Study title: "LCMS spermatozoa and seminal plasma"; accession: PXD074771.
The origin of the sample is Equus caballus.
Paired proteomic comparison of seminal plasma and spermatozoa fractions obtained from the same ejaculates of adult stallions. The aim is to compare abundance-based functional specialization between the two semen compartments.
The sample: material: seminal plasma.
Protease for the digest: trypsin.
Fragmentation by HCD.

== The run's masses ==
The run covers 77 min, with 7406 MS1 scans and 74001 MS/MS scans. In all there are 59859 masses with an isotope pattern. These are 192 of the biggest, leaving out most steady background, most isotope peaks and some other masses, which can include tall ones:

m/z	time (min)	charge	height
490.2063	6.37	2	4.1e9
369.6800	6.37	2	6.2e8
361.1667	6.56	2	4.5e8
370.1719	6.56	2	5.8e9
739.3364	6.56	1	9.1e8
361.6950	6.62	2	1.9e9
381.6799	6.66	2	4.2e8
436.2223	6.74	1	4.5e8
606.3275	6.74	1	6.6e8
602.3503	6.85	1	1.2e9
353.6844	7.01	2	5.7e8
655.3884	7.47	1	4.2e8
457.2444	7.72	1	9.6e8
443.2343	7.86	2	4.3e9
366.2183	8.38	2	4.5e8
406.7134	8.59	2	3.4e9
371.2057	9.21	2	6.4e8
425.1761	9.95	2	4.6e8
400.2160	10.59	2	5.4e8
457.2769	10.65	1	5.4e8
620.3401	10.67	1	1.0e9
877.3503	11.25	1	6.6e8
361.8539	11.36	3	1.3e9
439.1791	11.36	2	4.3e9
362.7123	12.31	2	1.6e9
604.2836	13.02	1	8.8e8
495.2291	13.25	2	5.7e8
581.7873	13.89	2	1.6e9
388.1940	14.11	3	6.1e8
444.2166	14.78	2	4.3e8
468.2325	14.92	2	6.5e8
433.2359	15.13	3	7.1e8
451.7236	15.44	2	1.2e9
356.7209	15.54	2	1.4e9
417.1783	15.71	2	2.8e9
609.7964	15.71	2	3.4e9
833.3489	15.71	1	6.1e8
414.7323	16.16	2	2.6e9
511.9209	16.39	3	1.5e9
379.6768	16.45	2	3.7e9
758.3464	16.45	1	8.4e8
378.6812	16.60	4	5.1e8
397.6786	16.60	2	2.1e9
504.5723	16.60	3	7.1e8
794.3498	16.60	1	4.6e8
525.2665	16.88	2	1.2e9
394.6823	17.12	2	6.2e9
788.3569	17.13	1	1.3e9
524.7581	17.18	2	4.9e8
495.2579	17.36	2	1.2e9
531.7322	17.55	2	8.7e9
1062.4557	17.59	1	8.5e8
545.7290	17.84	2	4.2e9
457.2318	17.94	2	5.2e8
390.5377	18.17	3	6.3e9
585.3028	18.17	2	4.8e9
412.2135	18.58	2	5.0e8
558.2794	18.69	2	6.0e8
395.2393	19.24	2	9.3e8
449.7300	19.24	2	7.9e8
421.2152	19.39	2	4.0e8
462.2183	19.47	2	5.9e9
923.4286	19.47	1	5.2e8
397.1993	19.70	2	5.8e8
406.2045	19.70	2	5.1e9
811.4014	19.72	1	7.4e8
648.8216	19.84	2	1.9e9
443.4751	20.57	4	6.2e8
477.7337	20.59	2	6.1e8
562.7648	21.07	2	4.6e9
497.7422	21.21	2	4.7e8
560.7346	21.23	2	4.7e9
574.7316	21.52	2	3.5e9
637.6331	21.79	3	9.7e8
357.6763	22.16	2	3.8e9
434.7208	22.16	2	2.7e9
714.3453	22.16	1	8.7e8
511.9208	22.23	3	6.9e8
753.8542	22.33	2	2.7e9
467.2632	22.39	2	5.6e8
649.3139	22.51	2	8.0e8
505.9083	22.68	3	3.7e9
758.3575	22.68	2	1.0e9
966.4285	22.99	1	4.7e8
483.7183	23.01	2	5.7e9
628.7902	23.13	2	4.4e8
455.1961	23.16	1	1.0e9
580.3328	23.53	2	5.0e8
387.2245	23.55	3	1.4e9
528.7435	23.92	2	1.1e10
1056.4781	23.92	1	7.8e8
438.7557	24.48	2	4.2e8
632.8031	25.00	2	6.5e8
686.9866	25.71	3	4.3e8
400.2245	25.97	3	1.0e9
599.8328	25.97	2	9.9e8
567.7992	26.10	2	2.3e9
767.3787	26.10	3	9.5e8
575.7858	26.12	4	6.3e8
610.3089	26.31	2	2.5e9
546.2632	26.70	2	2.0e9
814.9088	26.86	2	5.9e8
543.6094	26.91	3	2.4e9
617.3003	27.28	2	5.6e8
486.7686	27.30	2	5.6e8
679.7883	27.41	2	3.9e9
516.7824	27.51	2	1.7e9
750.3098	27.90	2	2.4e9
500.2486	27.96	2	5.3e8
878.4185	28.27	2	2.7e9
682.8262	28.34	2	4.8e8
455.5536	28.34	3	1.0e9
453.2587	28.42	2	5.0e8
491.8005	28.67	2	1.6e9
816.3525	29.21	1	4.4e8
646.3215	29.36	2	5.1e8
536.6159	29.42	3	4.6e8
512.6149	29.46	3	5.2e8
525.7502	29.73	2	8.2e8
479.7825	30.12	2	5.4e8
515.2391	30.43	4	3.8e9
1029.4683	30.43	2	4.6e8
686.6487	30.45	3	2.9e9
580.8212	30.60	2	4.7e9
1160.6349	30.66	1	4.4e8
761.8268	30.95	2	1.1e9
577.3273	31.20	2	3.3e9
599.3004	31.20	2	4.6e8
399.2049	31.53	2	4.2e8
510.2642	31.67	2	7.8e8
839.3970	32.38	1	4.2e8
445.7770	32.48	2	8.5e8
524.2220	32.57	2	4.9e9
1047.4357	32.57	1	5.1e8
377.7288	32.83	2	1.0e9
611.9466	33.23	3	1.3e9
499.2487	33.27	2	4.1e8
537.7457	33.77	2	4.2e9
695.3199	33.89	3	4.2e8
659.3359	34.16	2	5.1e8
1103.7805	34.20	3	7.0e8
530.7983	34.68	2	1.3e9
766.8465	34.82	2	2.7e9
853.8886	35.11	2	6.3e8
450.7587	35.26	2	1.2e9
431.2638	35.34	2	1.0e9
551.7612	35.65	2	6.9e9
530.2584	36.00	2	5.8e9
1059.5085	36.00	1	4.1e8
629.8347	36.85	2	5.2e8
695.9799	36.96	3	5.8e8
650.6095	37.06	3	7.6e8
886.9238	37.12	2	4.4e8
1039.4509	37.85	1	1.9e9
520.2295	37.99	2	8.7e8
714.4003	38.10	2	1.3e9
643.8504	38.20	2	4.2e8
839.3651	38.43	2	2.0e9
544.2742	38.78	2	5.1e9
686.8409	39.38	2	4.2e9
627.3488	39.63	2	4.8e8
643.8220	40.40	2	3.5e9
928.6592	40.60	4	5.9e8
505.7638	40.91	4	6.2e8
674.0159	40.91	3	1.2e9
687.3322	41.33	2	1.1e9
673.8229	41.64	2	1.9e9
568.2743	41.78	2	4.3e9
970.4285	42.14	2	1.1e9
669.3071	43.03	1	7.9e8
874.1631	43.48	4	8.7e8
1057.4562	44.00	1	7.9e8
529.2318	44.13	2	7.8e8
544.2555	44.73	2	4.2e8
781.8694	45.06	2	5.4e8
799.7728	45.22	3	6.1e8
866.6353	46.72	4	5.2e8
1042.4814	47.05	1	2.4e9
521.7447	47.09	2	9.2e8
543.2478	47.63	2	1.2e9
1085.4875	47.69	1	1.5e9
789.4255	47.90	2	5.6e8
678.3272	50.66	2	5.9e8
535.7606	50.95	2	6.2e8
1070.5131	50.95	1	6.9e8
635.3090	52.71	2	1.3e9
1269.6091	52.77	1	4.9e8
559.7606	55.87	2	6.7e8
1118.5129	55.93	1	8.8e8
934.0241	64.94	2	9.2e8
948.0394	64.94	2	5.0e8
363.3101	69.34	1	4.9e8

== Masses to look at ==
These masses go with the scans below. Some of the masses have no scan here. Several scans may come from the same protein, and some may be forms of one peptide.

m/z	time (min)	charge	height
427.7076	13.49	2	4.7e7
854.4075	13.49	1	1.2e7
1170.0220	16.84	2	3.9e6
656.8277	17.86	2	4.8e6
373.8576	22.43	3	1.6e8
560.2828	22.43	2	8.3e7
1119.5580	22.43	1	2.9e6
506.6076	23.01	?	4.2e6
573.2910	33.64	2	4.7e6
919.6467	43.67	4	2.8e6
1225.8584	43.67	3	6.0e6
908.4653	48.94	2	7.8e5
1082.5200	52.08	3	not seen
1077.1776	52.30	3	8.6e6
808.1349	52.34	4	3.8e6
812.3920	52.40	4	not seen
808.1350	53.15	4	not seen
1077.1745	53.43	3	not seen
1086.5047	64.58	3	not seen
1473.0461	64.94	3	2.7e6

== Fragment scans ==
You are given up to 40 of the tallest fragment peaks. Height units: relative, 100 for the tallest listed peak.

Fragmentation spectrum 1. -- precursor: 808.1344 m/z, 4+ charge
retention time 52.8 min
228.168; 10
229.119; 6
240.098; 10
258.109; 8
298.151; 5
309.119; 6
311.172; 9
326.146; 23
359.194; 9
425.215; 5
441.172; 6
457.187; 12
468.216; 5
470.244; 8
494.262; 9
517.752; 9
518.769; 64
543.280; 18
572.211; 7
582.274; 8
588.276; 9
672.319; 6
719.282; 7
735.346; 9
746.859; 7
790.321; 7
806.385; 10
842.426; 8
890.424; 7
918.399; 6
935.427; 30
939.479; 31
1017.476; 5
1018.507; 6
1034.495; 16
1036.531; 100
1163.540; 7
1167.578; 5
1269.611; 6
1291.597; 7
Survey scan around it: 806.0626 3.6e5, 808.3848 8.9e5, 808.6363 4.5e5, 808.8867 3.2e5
Best hit: NPVNYFAEVEQLAFDPNNMPPGIEPSPDK
Confidence: 99%
From: Catalase (CAT, F7D854)
What each peak is: 229.119: EV internal | 240.098: EQ-H2O internal | 258.109: EQ internal | 311.172: b3 | 326.146: PNN internal | 359.194: y3 | 425.215: b4 | 441.172: DPNN internal | 457.187: PNNM internal | 470.244: y9 2+ | 494.262: PPGIE internal | 518.769: y10 2+ | 543.280: y5 | 588.276: b5 | 672.319: y6 | 735.346: b6 | 746.859: y14 2+ | 806.385: b7 | 842.426: y8 | 918.399: b8-NH3 | 935.427: b8 | 939.479: y9 | 1017.476: b9-NH3 | 1034.495: b9 | 1036.531: y10 | 1163.540: b10 | 1167.578: y11 | 1291.597: b11

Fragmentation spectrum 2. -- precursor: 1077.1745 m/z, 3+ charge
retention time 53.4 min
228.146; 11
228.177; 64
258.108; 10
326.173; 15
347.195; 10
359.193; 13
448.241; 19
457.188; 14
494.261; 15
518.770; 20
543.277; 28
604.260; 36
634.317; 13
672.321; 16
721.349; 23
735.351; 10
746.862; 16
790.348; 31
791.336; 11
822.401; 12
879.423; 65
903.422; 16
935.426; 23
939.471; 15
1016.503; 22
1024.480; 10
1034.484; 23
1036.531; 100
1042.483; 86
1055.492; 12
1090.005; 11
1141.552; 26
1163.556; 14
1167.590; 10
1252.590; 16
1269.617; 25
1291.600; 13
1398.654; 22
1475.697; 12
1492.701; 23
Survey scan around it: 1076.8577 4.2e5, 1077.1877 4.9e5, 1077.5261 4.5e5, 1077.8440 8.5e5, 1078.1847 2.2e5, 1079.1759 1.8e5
Same neutral mass as scan 1, at another charge. Shared peaks include scan 1's y3, y5, y6, y9, y10, y10 2+, y11 and y14 2+.
Best hit: NPVNYFAEVEQLAFDPNNMPPGIEPSPDK
Confidence: 90%
From: Catalase (CAT, F7D854)
What each peak is: 359.193: y3 | 457.188: PNNM internal | 494.261: PPGIE internal | 518.770: y10 2+ | 543.277: y5 | 672.321: y6 | 735.351: b6 | 746.862: y14 2+ | 935.426: b8 | 939.471: y9 | 1016.503: b9-H2O | 1034.484: b9 | 1036.531: y10 | 1090.005: y20-NH3 2+ | 1163.556: b10 | 1167.590: y11 | 1291.600: b11 | 1475.697: b13 | 1492.701: y14

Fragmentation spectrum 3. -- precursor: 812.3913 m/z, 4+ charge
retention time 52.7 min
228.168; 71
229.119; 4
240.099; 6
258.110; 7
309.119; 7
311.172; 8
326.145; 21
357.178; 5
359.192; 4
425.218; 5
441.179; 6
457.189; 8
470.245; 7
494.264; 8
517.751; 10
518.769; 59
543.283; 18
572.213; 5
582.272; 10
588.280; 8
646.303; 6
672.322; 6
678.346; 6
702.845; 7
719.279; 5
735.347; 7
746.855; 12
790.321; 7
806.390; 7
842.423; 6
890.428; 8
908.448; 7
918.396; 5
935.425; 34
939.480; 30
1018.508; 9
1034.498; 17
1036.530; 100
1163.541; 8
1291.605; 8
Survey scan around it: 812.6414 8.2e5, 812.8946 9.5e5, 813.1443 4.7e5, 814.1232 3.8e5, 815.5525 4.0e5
Best hit: NPVNYFAEVEQLAFDPNNM(ox)PPGIEPSPDK with an M+1 precursor
Confidence: 75%
From: Catalase (CAT, F7D854), if the peptide is right
What each peak is: 229.119: EV internal | 240.099: EQ-H2O internal | 258.110: EQ internal | 311.172: b3 | 326.145: PNN internal | 357.178: VEQ internal | 359.192: y3 | 425.218: b4 | 470.245: y9 2+ | 494.264: PPGIE internal | 518.769: y10 2+ | 543.283: y5 | 588.280: b5 | 672.322: y6 | 735.347: b6 | 806.390: b7 | 842.423: y8 | 918.396: b8-NH3 | 935.425: b8 | 939.480: y9 | 1018.508: y10-H2O | 1034.498: b9 | 1036.530: y10 | 1163.541: b10 | 1291.605: b11

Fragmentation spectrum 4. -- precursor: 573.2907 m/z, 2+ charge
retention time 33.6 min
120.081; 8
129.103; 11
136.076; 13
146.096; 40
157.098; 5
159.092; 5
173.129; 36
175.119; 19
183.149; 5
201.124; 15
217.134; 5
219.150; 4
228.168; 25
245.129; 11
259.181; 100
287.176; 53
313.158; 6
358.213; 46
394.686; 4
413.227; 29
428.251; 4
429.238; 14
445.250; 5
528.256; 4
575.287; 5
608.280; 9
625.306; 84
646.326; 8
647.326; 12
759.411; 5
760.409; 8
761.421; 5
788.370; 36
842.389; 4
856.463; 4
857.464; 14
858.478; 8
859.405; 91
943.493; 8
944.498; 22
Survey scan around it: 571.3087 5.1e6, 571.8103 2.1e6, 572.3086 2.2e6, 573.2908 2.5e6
Best hit: (+26)-LFAYPDTHR
Confidence: 85%
From: Catalase (CAT, F7D854)
What each peak is: 120.081: immonium F | 136.076: immonium Y | 175.119: y1 | 259.181: a2 | 287.176: b2 | 313.158: y5 2+ | 358.213: b3 | 394.686: y6 2+ | 413.227: y3 | 528.256: y4 | 608.280: y5-NH3 | 625.306: y5 | 788.370: y6 | 859.405: y7

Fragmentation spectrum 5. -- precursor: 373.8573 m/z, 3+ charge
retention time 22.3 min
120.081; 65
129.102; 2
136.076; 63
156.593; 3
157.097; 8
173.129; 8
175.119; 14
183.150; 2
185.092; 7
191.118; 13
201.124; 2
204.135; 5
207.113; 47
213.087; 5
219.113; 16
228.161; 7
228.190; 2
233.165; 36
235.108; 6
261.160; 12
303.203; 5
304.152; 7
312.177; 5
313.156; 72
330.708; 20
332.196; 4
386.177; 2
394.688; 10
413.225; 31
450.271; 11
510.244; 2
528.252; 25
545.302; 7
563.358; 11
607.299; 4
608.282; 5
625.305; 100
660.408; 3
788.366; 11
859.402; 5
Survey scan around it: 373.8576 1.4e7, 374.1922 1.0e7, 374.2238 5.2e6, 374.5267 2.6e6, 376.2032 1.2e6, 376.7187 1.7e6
Compared with scan 4, the neutral mass is about 26.02 Da lighter. Recurring here: that scan's y1, y3, y4, y5, y5 2+, y6, y6 2+ and y7. Moved by the same mass: scan 4's b2 to 261.160, b3 to 332.196.
Best hit: LFAYPDTHR
Confidence: 99%
From: Catalase (CAT, F7D854)
What each peak is: 120.081: immonium F | 136.076: immonium Y | 156.593: y2 2+ | 175.119: y1 | 191.118: FA-CO internal | 207.113: y3 2+ | 213.087: PD internal | 219.113: FA internal | 233.165: a2 | 235.108: AY internal | 261.160: b2 | 304.152: y5-H2O 2+ | 312.177: y2 | 313.156: y5 2+ | 332.196: b3 | 386.177: y6-NH3 2+ | 394.688: y6 2+ | 413.225: y3 | 510.244: y4-H2O | 528.252: y4 | 607.299: y5-H2O | 608.282: y5-NH3 | 625.305: y5 | 788.366: y6 | 859.402: y7
Another precursor seems to contribute: SPLFVGK (2+), giving 185.092: b2 | 204.135: y2 | 303.203: y3 | 450.271: y4 | 563.358: y5 | 660.408: y6

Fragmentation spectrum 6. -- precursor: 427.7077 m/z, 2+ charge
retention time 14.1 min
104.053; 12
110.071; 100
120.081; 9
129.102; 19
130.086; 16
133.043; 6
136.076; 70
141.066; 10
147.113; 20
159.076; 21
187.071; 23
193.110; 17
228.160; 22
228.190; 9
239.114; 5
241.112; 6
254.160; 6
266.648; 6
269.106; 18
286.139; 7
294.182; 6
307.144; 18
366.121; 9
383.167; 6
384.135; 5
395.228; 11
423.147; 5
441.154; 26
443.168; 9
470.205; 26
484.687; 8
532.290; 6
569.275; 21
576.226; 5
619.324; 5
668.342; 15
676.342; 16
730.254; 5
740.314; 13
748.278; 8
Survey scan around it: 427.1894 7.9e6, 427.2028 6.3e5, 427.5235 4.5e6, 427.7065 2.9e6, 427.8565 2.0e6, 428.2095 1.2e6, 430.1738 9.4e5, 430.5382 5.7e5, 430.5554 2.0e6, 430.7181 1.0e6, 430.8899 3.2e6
Best hit: GEVVYC(cam)K
Confidence: 99%
From: Catalase (CAT, F7D854)
What each peak is: 129.102: y1-H2O | 130.086: y1-NH3 | 133.043: immonium C(cam) | 136.076: immonium Y | 147.113: y1 | 159.076: a2 | 187.071: b2 | 286.139: b3 | 307.144: y2 | 470.205: y3 | 569.275: y4 | 668.342: y5

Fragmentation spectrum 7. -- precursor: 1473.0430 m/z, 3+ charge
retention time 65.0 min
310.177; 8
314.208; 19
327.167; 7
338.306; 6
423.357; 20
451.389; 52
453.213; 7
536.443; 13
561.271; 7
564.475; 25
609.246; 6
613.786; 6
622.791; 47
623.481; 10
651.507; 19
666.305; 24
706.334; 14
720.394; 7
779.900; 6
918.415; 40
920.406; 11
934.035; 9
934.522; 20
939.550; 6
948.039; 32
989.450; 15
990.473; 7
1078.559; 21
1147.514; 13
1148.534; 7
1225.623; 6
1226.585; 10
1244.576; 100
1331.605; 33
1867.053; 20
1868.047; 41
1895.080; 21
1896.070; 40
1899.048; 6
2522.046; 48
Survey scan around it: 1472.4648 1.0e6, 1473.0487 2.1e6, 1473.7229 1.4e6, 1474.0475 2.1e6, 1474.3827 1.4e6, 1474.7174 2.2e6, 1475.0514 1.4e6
Best hit: DLFNAIATGNYPSWTLYIQVMTFDQAETFPFNPFDLTK with an M+1 precursor
Confidence: 20%
Next best: DLFNAIATGN(deam)YPSWTLYIQVMTFDQAETFPFNPFDLTK 20%; DLFNAIATGNYPSWTLYIQVM(ox)TFSEAEIFPFNPFDLTK 10%; DLFNAIATGNYPSWTLYIQ(deam)VMTFDQAETFPFNPFDLTK 5%
From: Catalase (CAT, F7D854), if the peptide is right
What each peak is, assuming the first: 561.271: b5 | 720.394: y6 | 1078.559: y9 | 1225.623: y10

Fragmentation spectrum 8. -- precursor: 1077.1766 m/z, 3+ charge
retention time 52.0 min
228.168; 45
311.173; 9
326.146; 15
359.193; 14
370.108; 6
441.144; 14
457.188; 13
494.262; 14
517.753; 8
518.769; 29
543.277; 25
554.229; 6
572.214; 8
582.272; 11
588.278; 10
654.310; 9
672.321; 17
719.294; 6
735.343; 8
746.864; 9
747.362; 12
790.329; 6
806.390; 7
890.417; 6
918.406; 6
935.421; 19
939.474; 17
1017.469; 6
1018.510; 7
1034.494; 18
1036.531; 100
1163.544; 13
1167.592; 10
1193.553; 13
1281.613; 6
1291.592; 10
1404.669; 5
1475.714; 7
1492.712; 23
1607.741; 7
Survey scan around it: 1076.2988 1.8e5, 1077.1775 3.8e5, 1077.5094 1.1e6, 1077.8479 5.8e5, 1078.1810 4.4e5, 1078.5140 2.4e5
The same neutral mass as scan 1, in a different charge state. Recurring here: scan 1's b11, y3, y5, y6, y9, y10, y10 2+ and y14 2+.
Best hit: NPVNYFAEVEQLAFDPNNMPPGIEPSPDK
Confidence: 99%
From: Catalase (CAT, F7D854)
What each peak is: 311.173: b3 | 326.146: PNN internal | 359.193: y3 | 457.188: PNNM internal | 494.262: PPGIE internal | 518.769: y10 2+ | 543.277: y5 | 588.278: b5 | 654.310: y6-H2O | 672.321: y6 | 735.343: b6 | 746.864: y14 2+ | 747.362: y14 2+ M+1 | 806.390: b7 | 918.406: b8-NH3 | 935.421: b8 | 939.474: y9 | 1017.469: b9-NH3 | 1018.510: y10-H2O | 1034.494: b9 | 1036.531: y10 | 1163.544: b10 | 1281.613: y12 | 1291.592: b11 | 1404.669: b12 | 1475.714: b13 | 1492.712: y14 | 1607.741: y15

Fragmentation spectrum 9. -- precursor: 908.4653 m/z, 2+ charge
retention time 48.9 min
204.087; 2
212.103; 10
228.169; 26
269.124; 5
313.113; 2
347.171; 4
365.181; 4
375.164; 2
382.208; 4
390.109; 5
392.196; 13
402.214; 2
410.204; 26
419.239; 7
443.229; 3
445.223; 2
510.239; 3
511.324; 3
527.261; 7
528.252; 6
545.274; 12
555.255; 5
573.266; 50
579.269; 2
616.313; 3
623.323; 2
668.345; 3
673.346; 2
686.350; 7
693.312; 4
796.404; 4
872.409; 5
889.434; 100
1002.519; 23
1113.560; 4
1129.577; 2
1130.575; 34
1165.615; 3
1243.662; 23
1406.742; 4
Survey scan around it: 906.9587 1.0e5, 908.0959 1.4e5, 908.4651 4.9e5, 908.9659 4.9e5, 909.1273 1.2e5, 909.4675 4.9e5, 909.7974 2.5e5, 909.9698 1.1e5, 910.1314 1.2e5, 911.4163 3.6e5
Best hit: (fo)-LGPNYLQIPVNC(cam)PFR
Confidence: 85%
From: Catalase (CAT, F7D854)
What each peak is: 212.103: PN internal | 269.124: GPN internal | 375.164: PNY internal | 382.208: a4 | 392.196: b4-H2O | 402.214: y3-NH3 | 410.204: b4 | 419.239: y3 | 445.223: y7 2+ | 545.274: a5 | 555.255: b5-H2O | 573.266: b5 | 579.269: y4 | 668.345: b6-H2O | 686.350: b6 | 693.312: y5 | 796.404: b7-H2O | 872.409: y7-NH3 | 889.434: y7 | 1002.519: y8 | 1130.575: y9 | 1243.662: y10

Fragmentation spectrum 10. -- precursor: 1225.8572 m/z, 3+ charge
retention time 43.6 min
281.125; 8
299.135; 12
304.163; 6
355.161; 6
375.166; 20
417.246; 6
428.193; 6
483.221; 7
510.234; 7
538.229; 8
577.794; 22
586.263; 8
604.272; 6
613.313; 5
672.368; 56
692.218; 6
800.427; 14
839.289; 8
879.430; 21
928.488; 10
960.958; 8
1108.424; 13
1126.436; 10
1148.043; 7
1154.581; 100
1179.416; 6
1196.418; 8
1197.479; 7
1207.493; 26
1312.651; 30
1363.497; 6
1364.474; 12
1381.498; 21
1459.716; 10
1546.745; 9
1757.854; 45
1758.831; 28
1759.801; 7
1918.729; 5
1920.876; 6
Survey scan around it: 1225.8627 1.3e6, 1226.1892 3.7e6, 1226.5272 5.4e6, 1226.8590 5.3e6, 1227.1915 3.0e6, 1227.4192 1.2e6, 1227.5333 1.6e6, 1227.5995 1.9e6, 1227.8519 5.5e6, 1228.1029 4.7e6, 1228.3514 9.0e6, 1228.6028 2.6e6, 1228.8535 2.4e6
Best hit: DGPMC(cam)MFDNQGGAPNYYPNSFSAPEQQPSALER
Confidence: 99%
From: Catalase (CAT, F7D854)
What each peak is: 281.125: PNS-H2O internal | 299.135: PNS internal | 304.163: y2 | 355.161: PEQ internal | 375.166: PNY internal | 417.246: y3 | 483.221: PEQQ internal | 538.229: PNYY internal | 577.794: y10 2+ | 604.272: PNSFSA internal | 613.313: y11 2+ | 672.368: y6 | 692.218: b6 | 800.427: y7 | 839.289: b7 | 879.430: y16 2+ | 928.488: y8 | 960.958: y17 2+ | 1148.043: y20 2+ | 1154.581: y10 | 1196.418: b10 | 1312.651: y12 | 1363.497: b13-H2O | 1364.474: b13-NH3 | 1381.498: b13 | 1459.716: y13 | 1546.745: y14 | 1757.854: y16 | 1918.729: b17

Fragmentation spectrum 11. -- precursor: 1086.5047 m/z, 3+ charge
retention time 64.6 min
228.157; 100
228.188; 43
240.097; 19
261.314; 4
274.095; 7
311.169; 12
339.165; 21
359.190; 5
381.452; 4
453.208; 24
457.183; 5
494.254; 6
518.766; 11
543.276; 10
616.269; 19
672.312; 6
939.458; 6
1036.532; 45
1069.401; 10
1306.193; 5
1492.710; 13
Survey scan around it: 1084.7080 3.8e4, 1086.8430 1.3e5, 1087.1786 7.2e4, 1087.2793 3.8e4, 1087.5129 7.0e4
Best hit: (fo)-NPVNYFAEVEQLAFDPNNMPPGIEPSPDK
Confidence: 40%
From: Catalase (CAT, F7D854), if the peptide is right
What each peak is: 240.097: b2 | 311.169: a3 | 339.165: b3 | 359.190: y3 | 453.208: b4 | 457.183: PNNM internal | 518.766: y10 2+ | 543.276: y5 | 616.269: b5 | 672.312: y6 | 1036.532: y10 | 1492.710: y14

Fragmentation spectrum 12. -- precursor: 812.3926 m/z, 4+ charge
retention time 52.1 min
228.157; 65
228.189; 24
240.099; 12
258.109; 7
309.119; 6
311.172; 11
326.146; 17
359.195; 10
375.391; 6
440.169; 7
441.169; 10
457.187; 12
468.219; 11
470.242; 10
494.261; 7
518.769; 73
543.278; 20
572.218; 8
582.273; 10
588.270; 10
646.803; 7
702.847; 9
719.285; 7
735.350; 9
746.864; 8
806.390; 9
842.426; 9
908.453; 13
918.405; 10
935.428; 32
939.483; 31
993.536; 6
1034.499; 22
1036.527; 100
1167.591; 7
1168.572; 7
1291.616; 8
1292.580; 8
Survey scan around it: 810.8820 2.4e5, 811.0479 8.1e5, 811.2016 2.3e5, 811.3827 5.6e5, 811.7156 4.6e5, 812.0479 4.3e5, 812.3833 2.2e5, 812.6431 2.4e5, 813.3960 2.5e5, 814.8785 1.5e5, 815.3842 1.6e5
Best hit: NPVNYFAEVEQLAFDPNNM(ox)PPGIEPSPDK with an M+1 precursor
Confidence: 70%
Next best: NPVNYFAEVEQLAFDPNN(deam)M(ox)PPGIEPSPDK 5%; NPVNYFAEVEQLAFDP(ox)NNMPPGIEPSPDK with an M+1 precursor 5%
From: Catalase (CAT, F7D854)
What each peak is, assuming the first: 240.099: EQ-H2O internal | 258.109: EQ internal | 311.172: b3 | 326.146: PNN internal | 359.195: y3 | 470.242: y9 2+ | 494.261: PPGIE internal | 518.769: y10 2+ | 543.278: y5 | 588.270: b5 | 735.350: b6 | 806.390: b7 | 842.426: y8 | 918.405: b8-NH3 | 935.428: b8 | 939.483: y9 | 1034.499: b9 | 1036.527: y10 | 1291.616: b11

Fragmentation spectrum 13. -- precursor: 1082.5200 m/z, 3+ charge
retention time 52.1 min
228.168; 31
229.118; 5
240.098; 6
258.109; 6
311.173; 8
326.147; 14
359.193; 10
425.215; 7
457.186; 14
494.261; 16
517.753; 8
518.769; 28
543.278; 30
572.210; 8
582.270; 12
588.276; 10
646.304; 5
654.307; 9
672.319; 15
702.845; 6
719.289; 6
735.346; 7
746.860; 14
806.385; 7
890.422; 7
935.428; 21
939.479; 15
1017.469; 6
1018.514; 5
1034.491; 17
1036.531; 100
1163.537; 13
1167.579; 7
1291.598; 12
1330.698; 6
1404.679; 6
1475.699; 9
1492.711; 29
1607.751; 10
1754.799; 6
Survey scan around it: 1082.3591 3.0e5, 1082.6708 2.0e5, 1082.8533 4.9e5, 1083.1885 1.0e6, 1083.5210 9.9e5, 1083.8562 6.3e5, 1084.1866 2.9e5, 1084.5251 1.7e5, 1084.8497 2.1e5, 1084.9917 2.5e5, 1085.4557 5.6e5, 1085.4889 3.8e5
Relative to scan 1, the neutral mass is about 16.03 Da heavier. Shared peaks include scan 1's b10, b11, y3, y5, y6, y9, y10 and y10 2+.
Best hit: NPVNYFAEVEQLAFDPNNM(ox)PPGIEPSPDK
Confidence: 60%
Next best: NPVNYFAEVEQLAFDP(ox)NNMPPGIEPSPDK 30%
From: Catalase (CAT, F7D854)
What each peak is, assuming the first: 229.118: EV internal | 240.098: EQ-H2O internal | 258.109: EQ internal | 311.173: b3 | 326.147: PNN internal | 359.193: y3 | 425.215: b4 | 494.261: PPGIE internal | 518.769: y10 2+ | 543.278: y5 | 588.276: b5 | 654.307: y6-H2O | 672.319: y6 | 735.346: b6 | 806.385: b7 | 935.428: b8 | 939.479: y9 | 1017.469: b9-NH3 | 1018.514: y10-H2O | 1034.491: b9 | 1036.531: y10 | 1163.537: b10 | 1291.598: b11 | 1404.679: b12

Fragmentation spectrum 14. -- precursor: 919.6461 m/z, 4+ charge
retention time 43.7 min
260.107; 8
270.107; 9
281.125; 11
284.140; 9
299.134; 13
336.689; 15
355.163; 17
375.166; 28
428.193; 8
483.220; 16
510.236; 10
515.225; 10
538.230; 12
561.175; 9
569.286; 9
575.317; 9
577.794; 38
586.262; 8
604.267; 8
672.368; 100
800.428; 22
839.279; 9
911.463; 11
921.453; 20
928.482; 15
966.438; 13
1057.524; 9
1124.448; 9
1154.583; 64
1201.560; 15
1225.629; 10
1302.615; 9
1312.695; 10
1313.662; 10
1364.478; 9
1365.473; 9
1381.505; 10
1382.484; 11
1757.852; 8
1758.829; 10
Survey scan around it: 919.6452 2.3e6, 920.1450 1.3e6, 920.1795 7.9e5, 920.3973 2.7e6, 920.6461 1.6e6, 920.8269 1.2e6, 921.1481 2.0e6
The same neutral mass as scan 10, at another charge and at about the same time. Shared peaks include that scan's b7, b13, y6, y7, y8, y10, y10 2+ and y16.
Best hit: DGPMC(cam)MFDNQGGAPNYYPNSFSAPEQQPSALER
Confidence: 90%
From: Catalase (CAT, F7D854)
What each peak is: 270.107: b3 | 281.125: PNS-H2O internal | 299.134: PNS internal | 336.689: y6 2+ | 355.163: PEQ internal | 375.166: PNY internal | 483.220: PEQQ internal | 538.230: PNYY internal | 561.175: b5 | 569.286: y10-NH3 2+ | 575.317: y5 | 577.794: y10 2+ | 672.368: y6 | 800.428: y7 | 839.279: b7 | 911.463: y8-NH3 | 928.482: y8 | 1057.524: y9 | 1154.583: y10 | 1225.629: y11 | 1364.478: b13-NH3 | 1365.473: b13-NH3 M+1 | 1381.505: b13 | 1757.852: y16

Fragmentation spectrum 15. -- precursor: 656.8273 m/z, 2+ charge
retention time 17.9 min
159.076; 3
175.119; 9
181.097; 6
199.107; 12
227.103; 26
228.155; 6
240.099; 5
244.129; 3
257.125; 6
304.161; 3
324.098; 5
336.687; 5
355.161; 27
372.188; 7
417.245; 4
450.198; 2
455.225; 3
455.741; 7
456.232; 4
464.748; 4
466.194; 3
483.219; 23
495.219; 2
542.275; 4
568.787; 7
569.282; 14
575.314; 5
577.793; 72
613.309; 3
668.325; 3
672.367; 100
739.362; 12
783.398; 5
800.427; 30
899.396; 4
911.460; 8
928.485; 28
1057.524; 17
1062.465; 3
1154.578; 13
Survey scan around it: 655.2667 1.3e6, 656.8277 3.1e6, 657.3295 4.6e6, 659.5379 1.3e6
Compared with scan 10, this peptide measures about 2362.91 Da lighter. Shared peaks include that scan's y2, y3, y6, y7, y8, y10, y10 2+ and y11 2+.
Best hit: SAPEQQPSALER
Confidence: 99%
From: Catalase (CAT, F7D854)
What each peak is: 159.076: b2 | 175.119: y1 | 199.107: PE-CO internal | 227.103: PE internal | 257.125: QQ internal | 304.161: y2 | 336.687: y6 2+ | 355.161: PEQ internal | 417.245: y3 | 455.741: y8-H2O 2+ | 456.232: y8-NH3 2+ | 464.748: y8 2+ | 483.219: PEQQ internal | 495.219: b5-H2O | 568.787: y10-H2O 2+ | 569.282: y10-NH3 2+ | 575.314: y5 | 577.793: y10 2+ | 613.309: y11 2+ | 672.367: y6 | 783.398: y7-NH3 | 800.427: y7 | 911.460: y8-NH3 | 928.485: y8 | 1057.524: y9 | 1154.578: y10

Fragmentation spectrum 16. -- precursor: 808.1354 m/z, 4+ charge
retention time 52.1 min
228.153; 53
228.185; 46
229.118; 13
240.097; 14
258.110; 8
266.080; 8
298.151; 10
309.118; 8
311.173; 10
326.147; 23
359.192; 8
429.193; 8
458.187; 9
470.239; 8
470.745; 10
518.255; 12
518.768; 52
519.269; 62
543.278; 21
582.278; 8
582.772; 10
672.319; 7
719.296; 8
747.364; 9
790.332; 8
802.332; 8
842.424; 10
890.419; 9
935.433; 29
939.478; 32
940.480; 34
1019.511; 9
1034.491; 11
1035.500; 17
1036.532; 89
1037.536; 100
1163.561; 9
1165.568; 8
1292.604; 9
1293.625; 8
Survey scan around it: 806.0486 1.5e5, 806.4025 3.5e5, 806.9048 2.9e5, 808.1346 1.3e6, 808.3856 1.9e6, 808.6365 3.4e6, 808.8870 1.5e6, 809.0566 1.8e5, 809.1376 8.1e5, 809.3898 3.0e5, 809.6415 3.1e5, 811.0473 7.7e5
The same precursor as scan 1. The peaks in common include scan 1's y3, y5, y6, y8, y9, y9 2+, y10 and y10 2+.
Best hit: NPVNYFAEVEQLAFDPNNMPPGIEPSPDK
Confidence: 90%
From: Catalase (CAT, F7D854)
What each peak is: 311.173: b3 | 326.147: PNN internal | 359.192: y3 | 429.193: y4-NH3 | 470.239: y9 2+ | 470.745: y9 2+ M+1 | 518.768: y10 2+ | 519.269: y10 2+ M+1 | 543.278: y5 | 672.319: y6 | 842.424: y8 | 935.433: b8 | 939.478: y9 | 940.480: y9 M+1 | 1019.511: y10-NH3 | 1034.491: b9 | 1036.532: y10 | 1037.536: y10 M+1

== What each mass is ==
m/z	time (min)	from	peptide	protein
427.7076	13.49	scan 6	GEVVYC(cam)K	CAT
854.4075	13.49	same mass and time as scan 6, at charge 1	GEVVYC(cam)K	CAT
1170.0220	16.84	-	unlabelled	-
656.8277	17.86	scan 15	SAPEQQPSALER	CAT
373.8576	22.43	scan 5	LFAYPDTHR	CAT
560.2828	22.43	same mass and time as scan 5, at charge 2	LFAYPDTHR	CAT
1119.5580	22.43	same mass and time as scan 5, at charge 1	LFAYPDTHR	CAT
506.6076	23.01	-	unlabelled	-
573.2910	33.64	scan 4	(+26)-LFAYPDTHR	CAT
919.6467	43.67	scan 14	DGPMC(cam)MFDNQGGAPNYYPNSFSAPEQQPSALER	CAT
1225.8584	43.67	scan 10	DGPMC(cam)MFDNQGGAPNYYPNSFSAPEQQPSALER	CAT
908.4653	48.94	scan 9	(fo)-LGPNYLQIPVNC(cam)PFR	CAT
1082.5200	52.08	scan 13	NPVNYFAEVEQLAFDPNNM(ox)PPGIEPSPDK (site uncertain)	CAT
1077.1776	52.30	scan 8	NPVNYFAEVEQLAFDPNNMPPGIEPSPDK	CAT
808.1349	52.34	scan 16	NPVNYFAEVEQLAFDPNNMPPGIEPSPDK	CAT
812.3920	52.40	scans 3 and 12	NPVNYFAEVEQLAFDPNNM(ox)PPGIEPSPDK with an M+1 precursor (uncertain)	CAT, if the peptide is right
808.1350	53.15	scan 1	NPVNYFAEVEQLAFDPNNMPPGIEPSPDK	CAT
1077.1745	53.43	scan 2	NPVNYFAEVEQLAFDPNNMPPGIEPSPDK	CAT
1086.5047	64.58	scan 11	(fo)-NPVNYFAEVEQLAFDPNNMPPGIEPSPDK (only a guess)	CAT, if the peptide is right
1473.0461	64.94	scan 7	DLFNAIATGNYPSWTLYIQVMTFDQAETFPFNPFDLTK with an M+1 precursor (only a guess)	CAT, if the peptide is right

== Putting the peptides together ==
- Scans 1, 2, 4, 5, 6, 8, 9, 10, 12, 13, 14, 15 and 16: 6 peptides of Catalase (CAT, F7D854). These scans cover residues 263-269, 357-385, 391-399, 402-416 and 425-457 of its 563 residues. Scans 3, 7 and 11 may belong here too.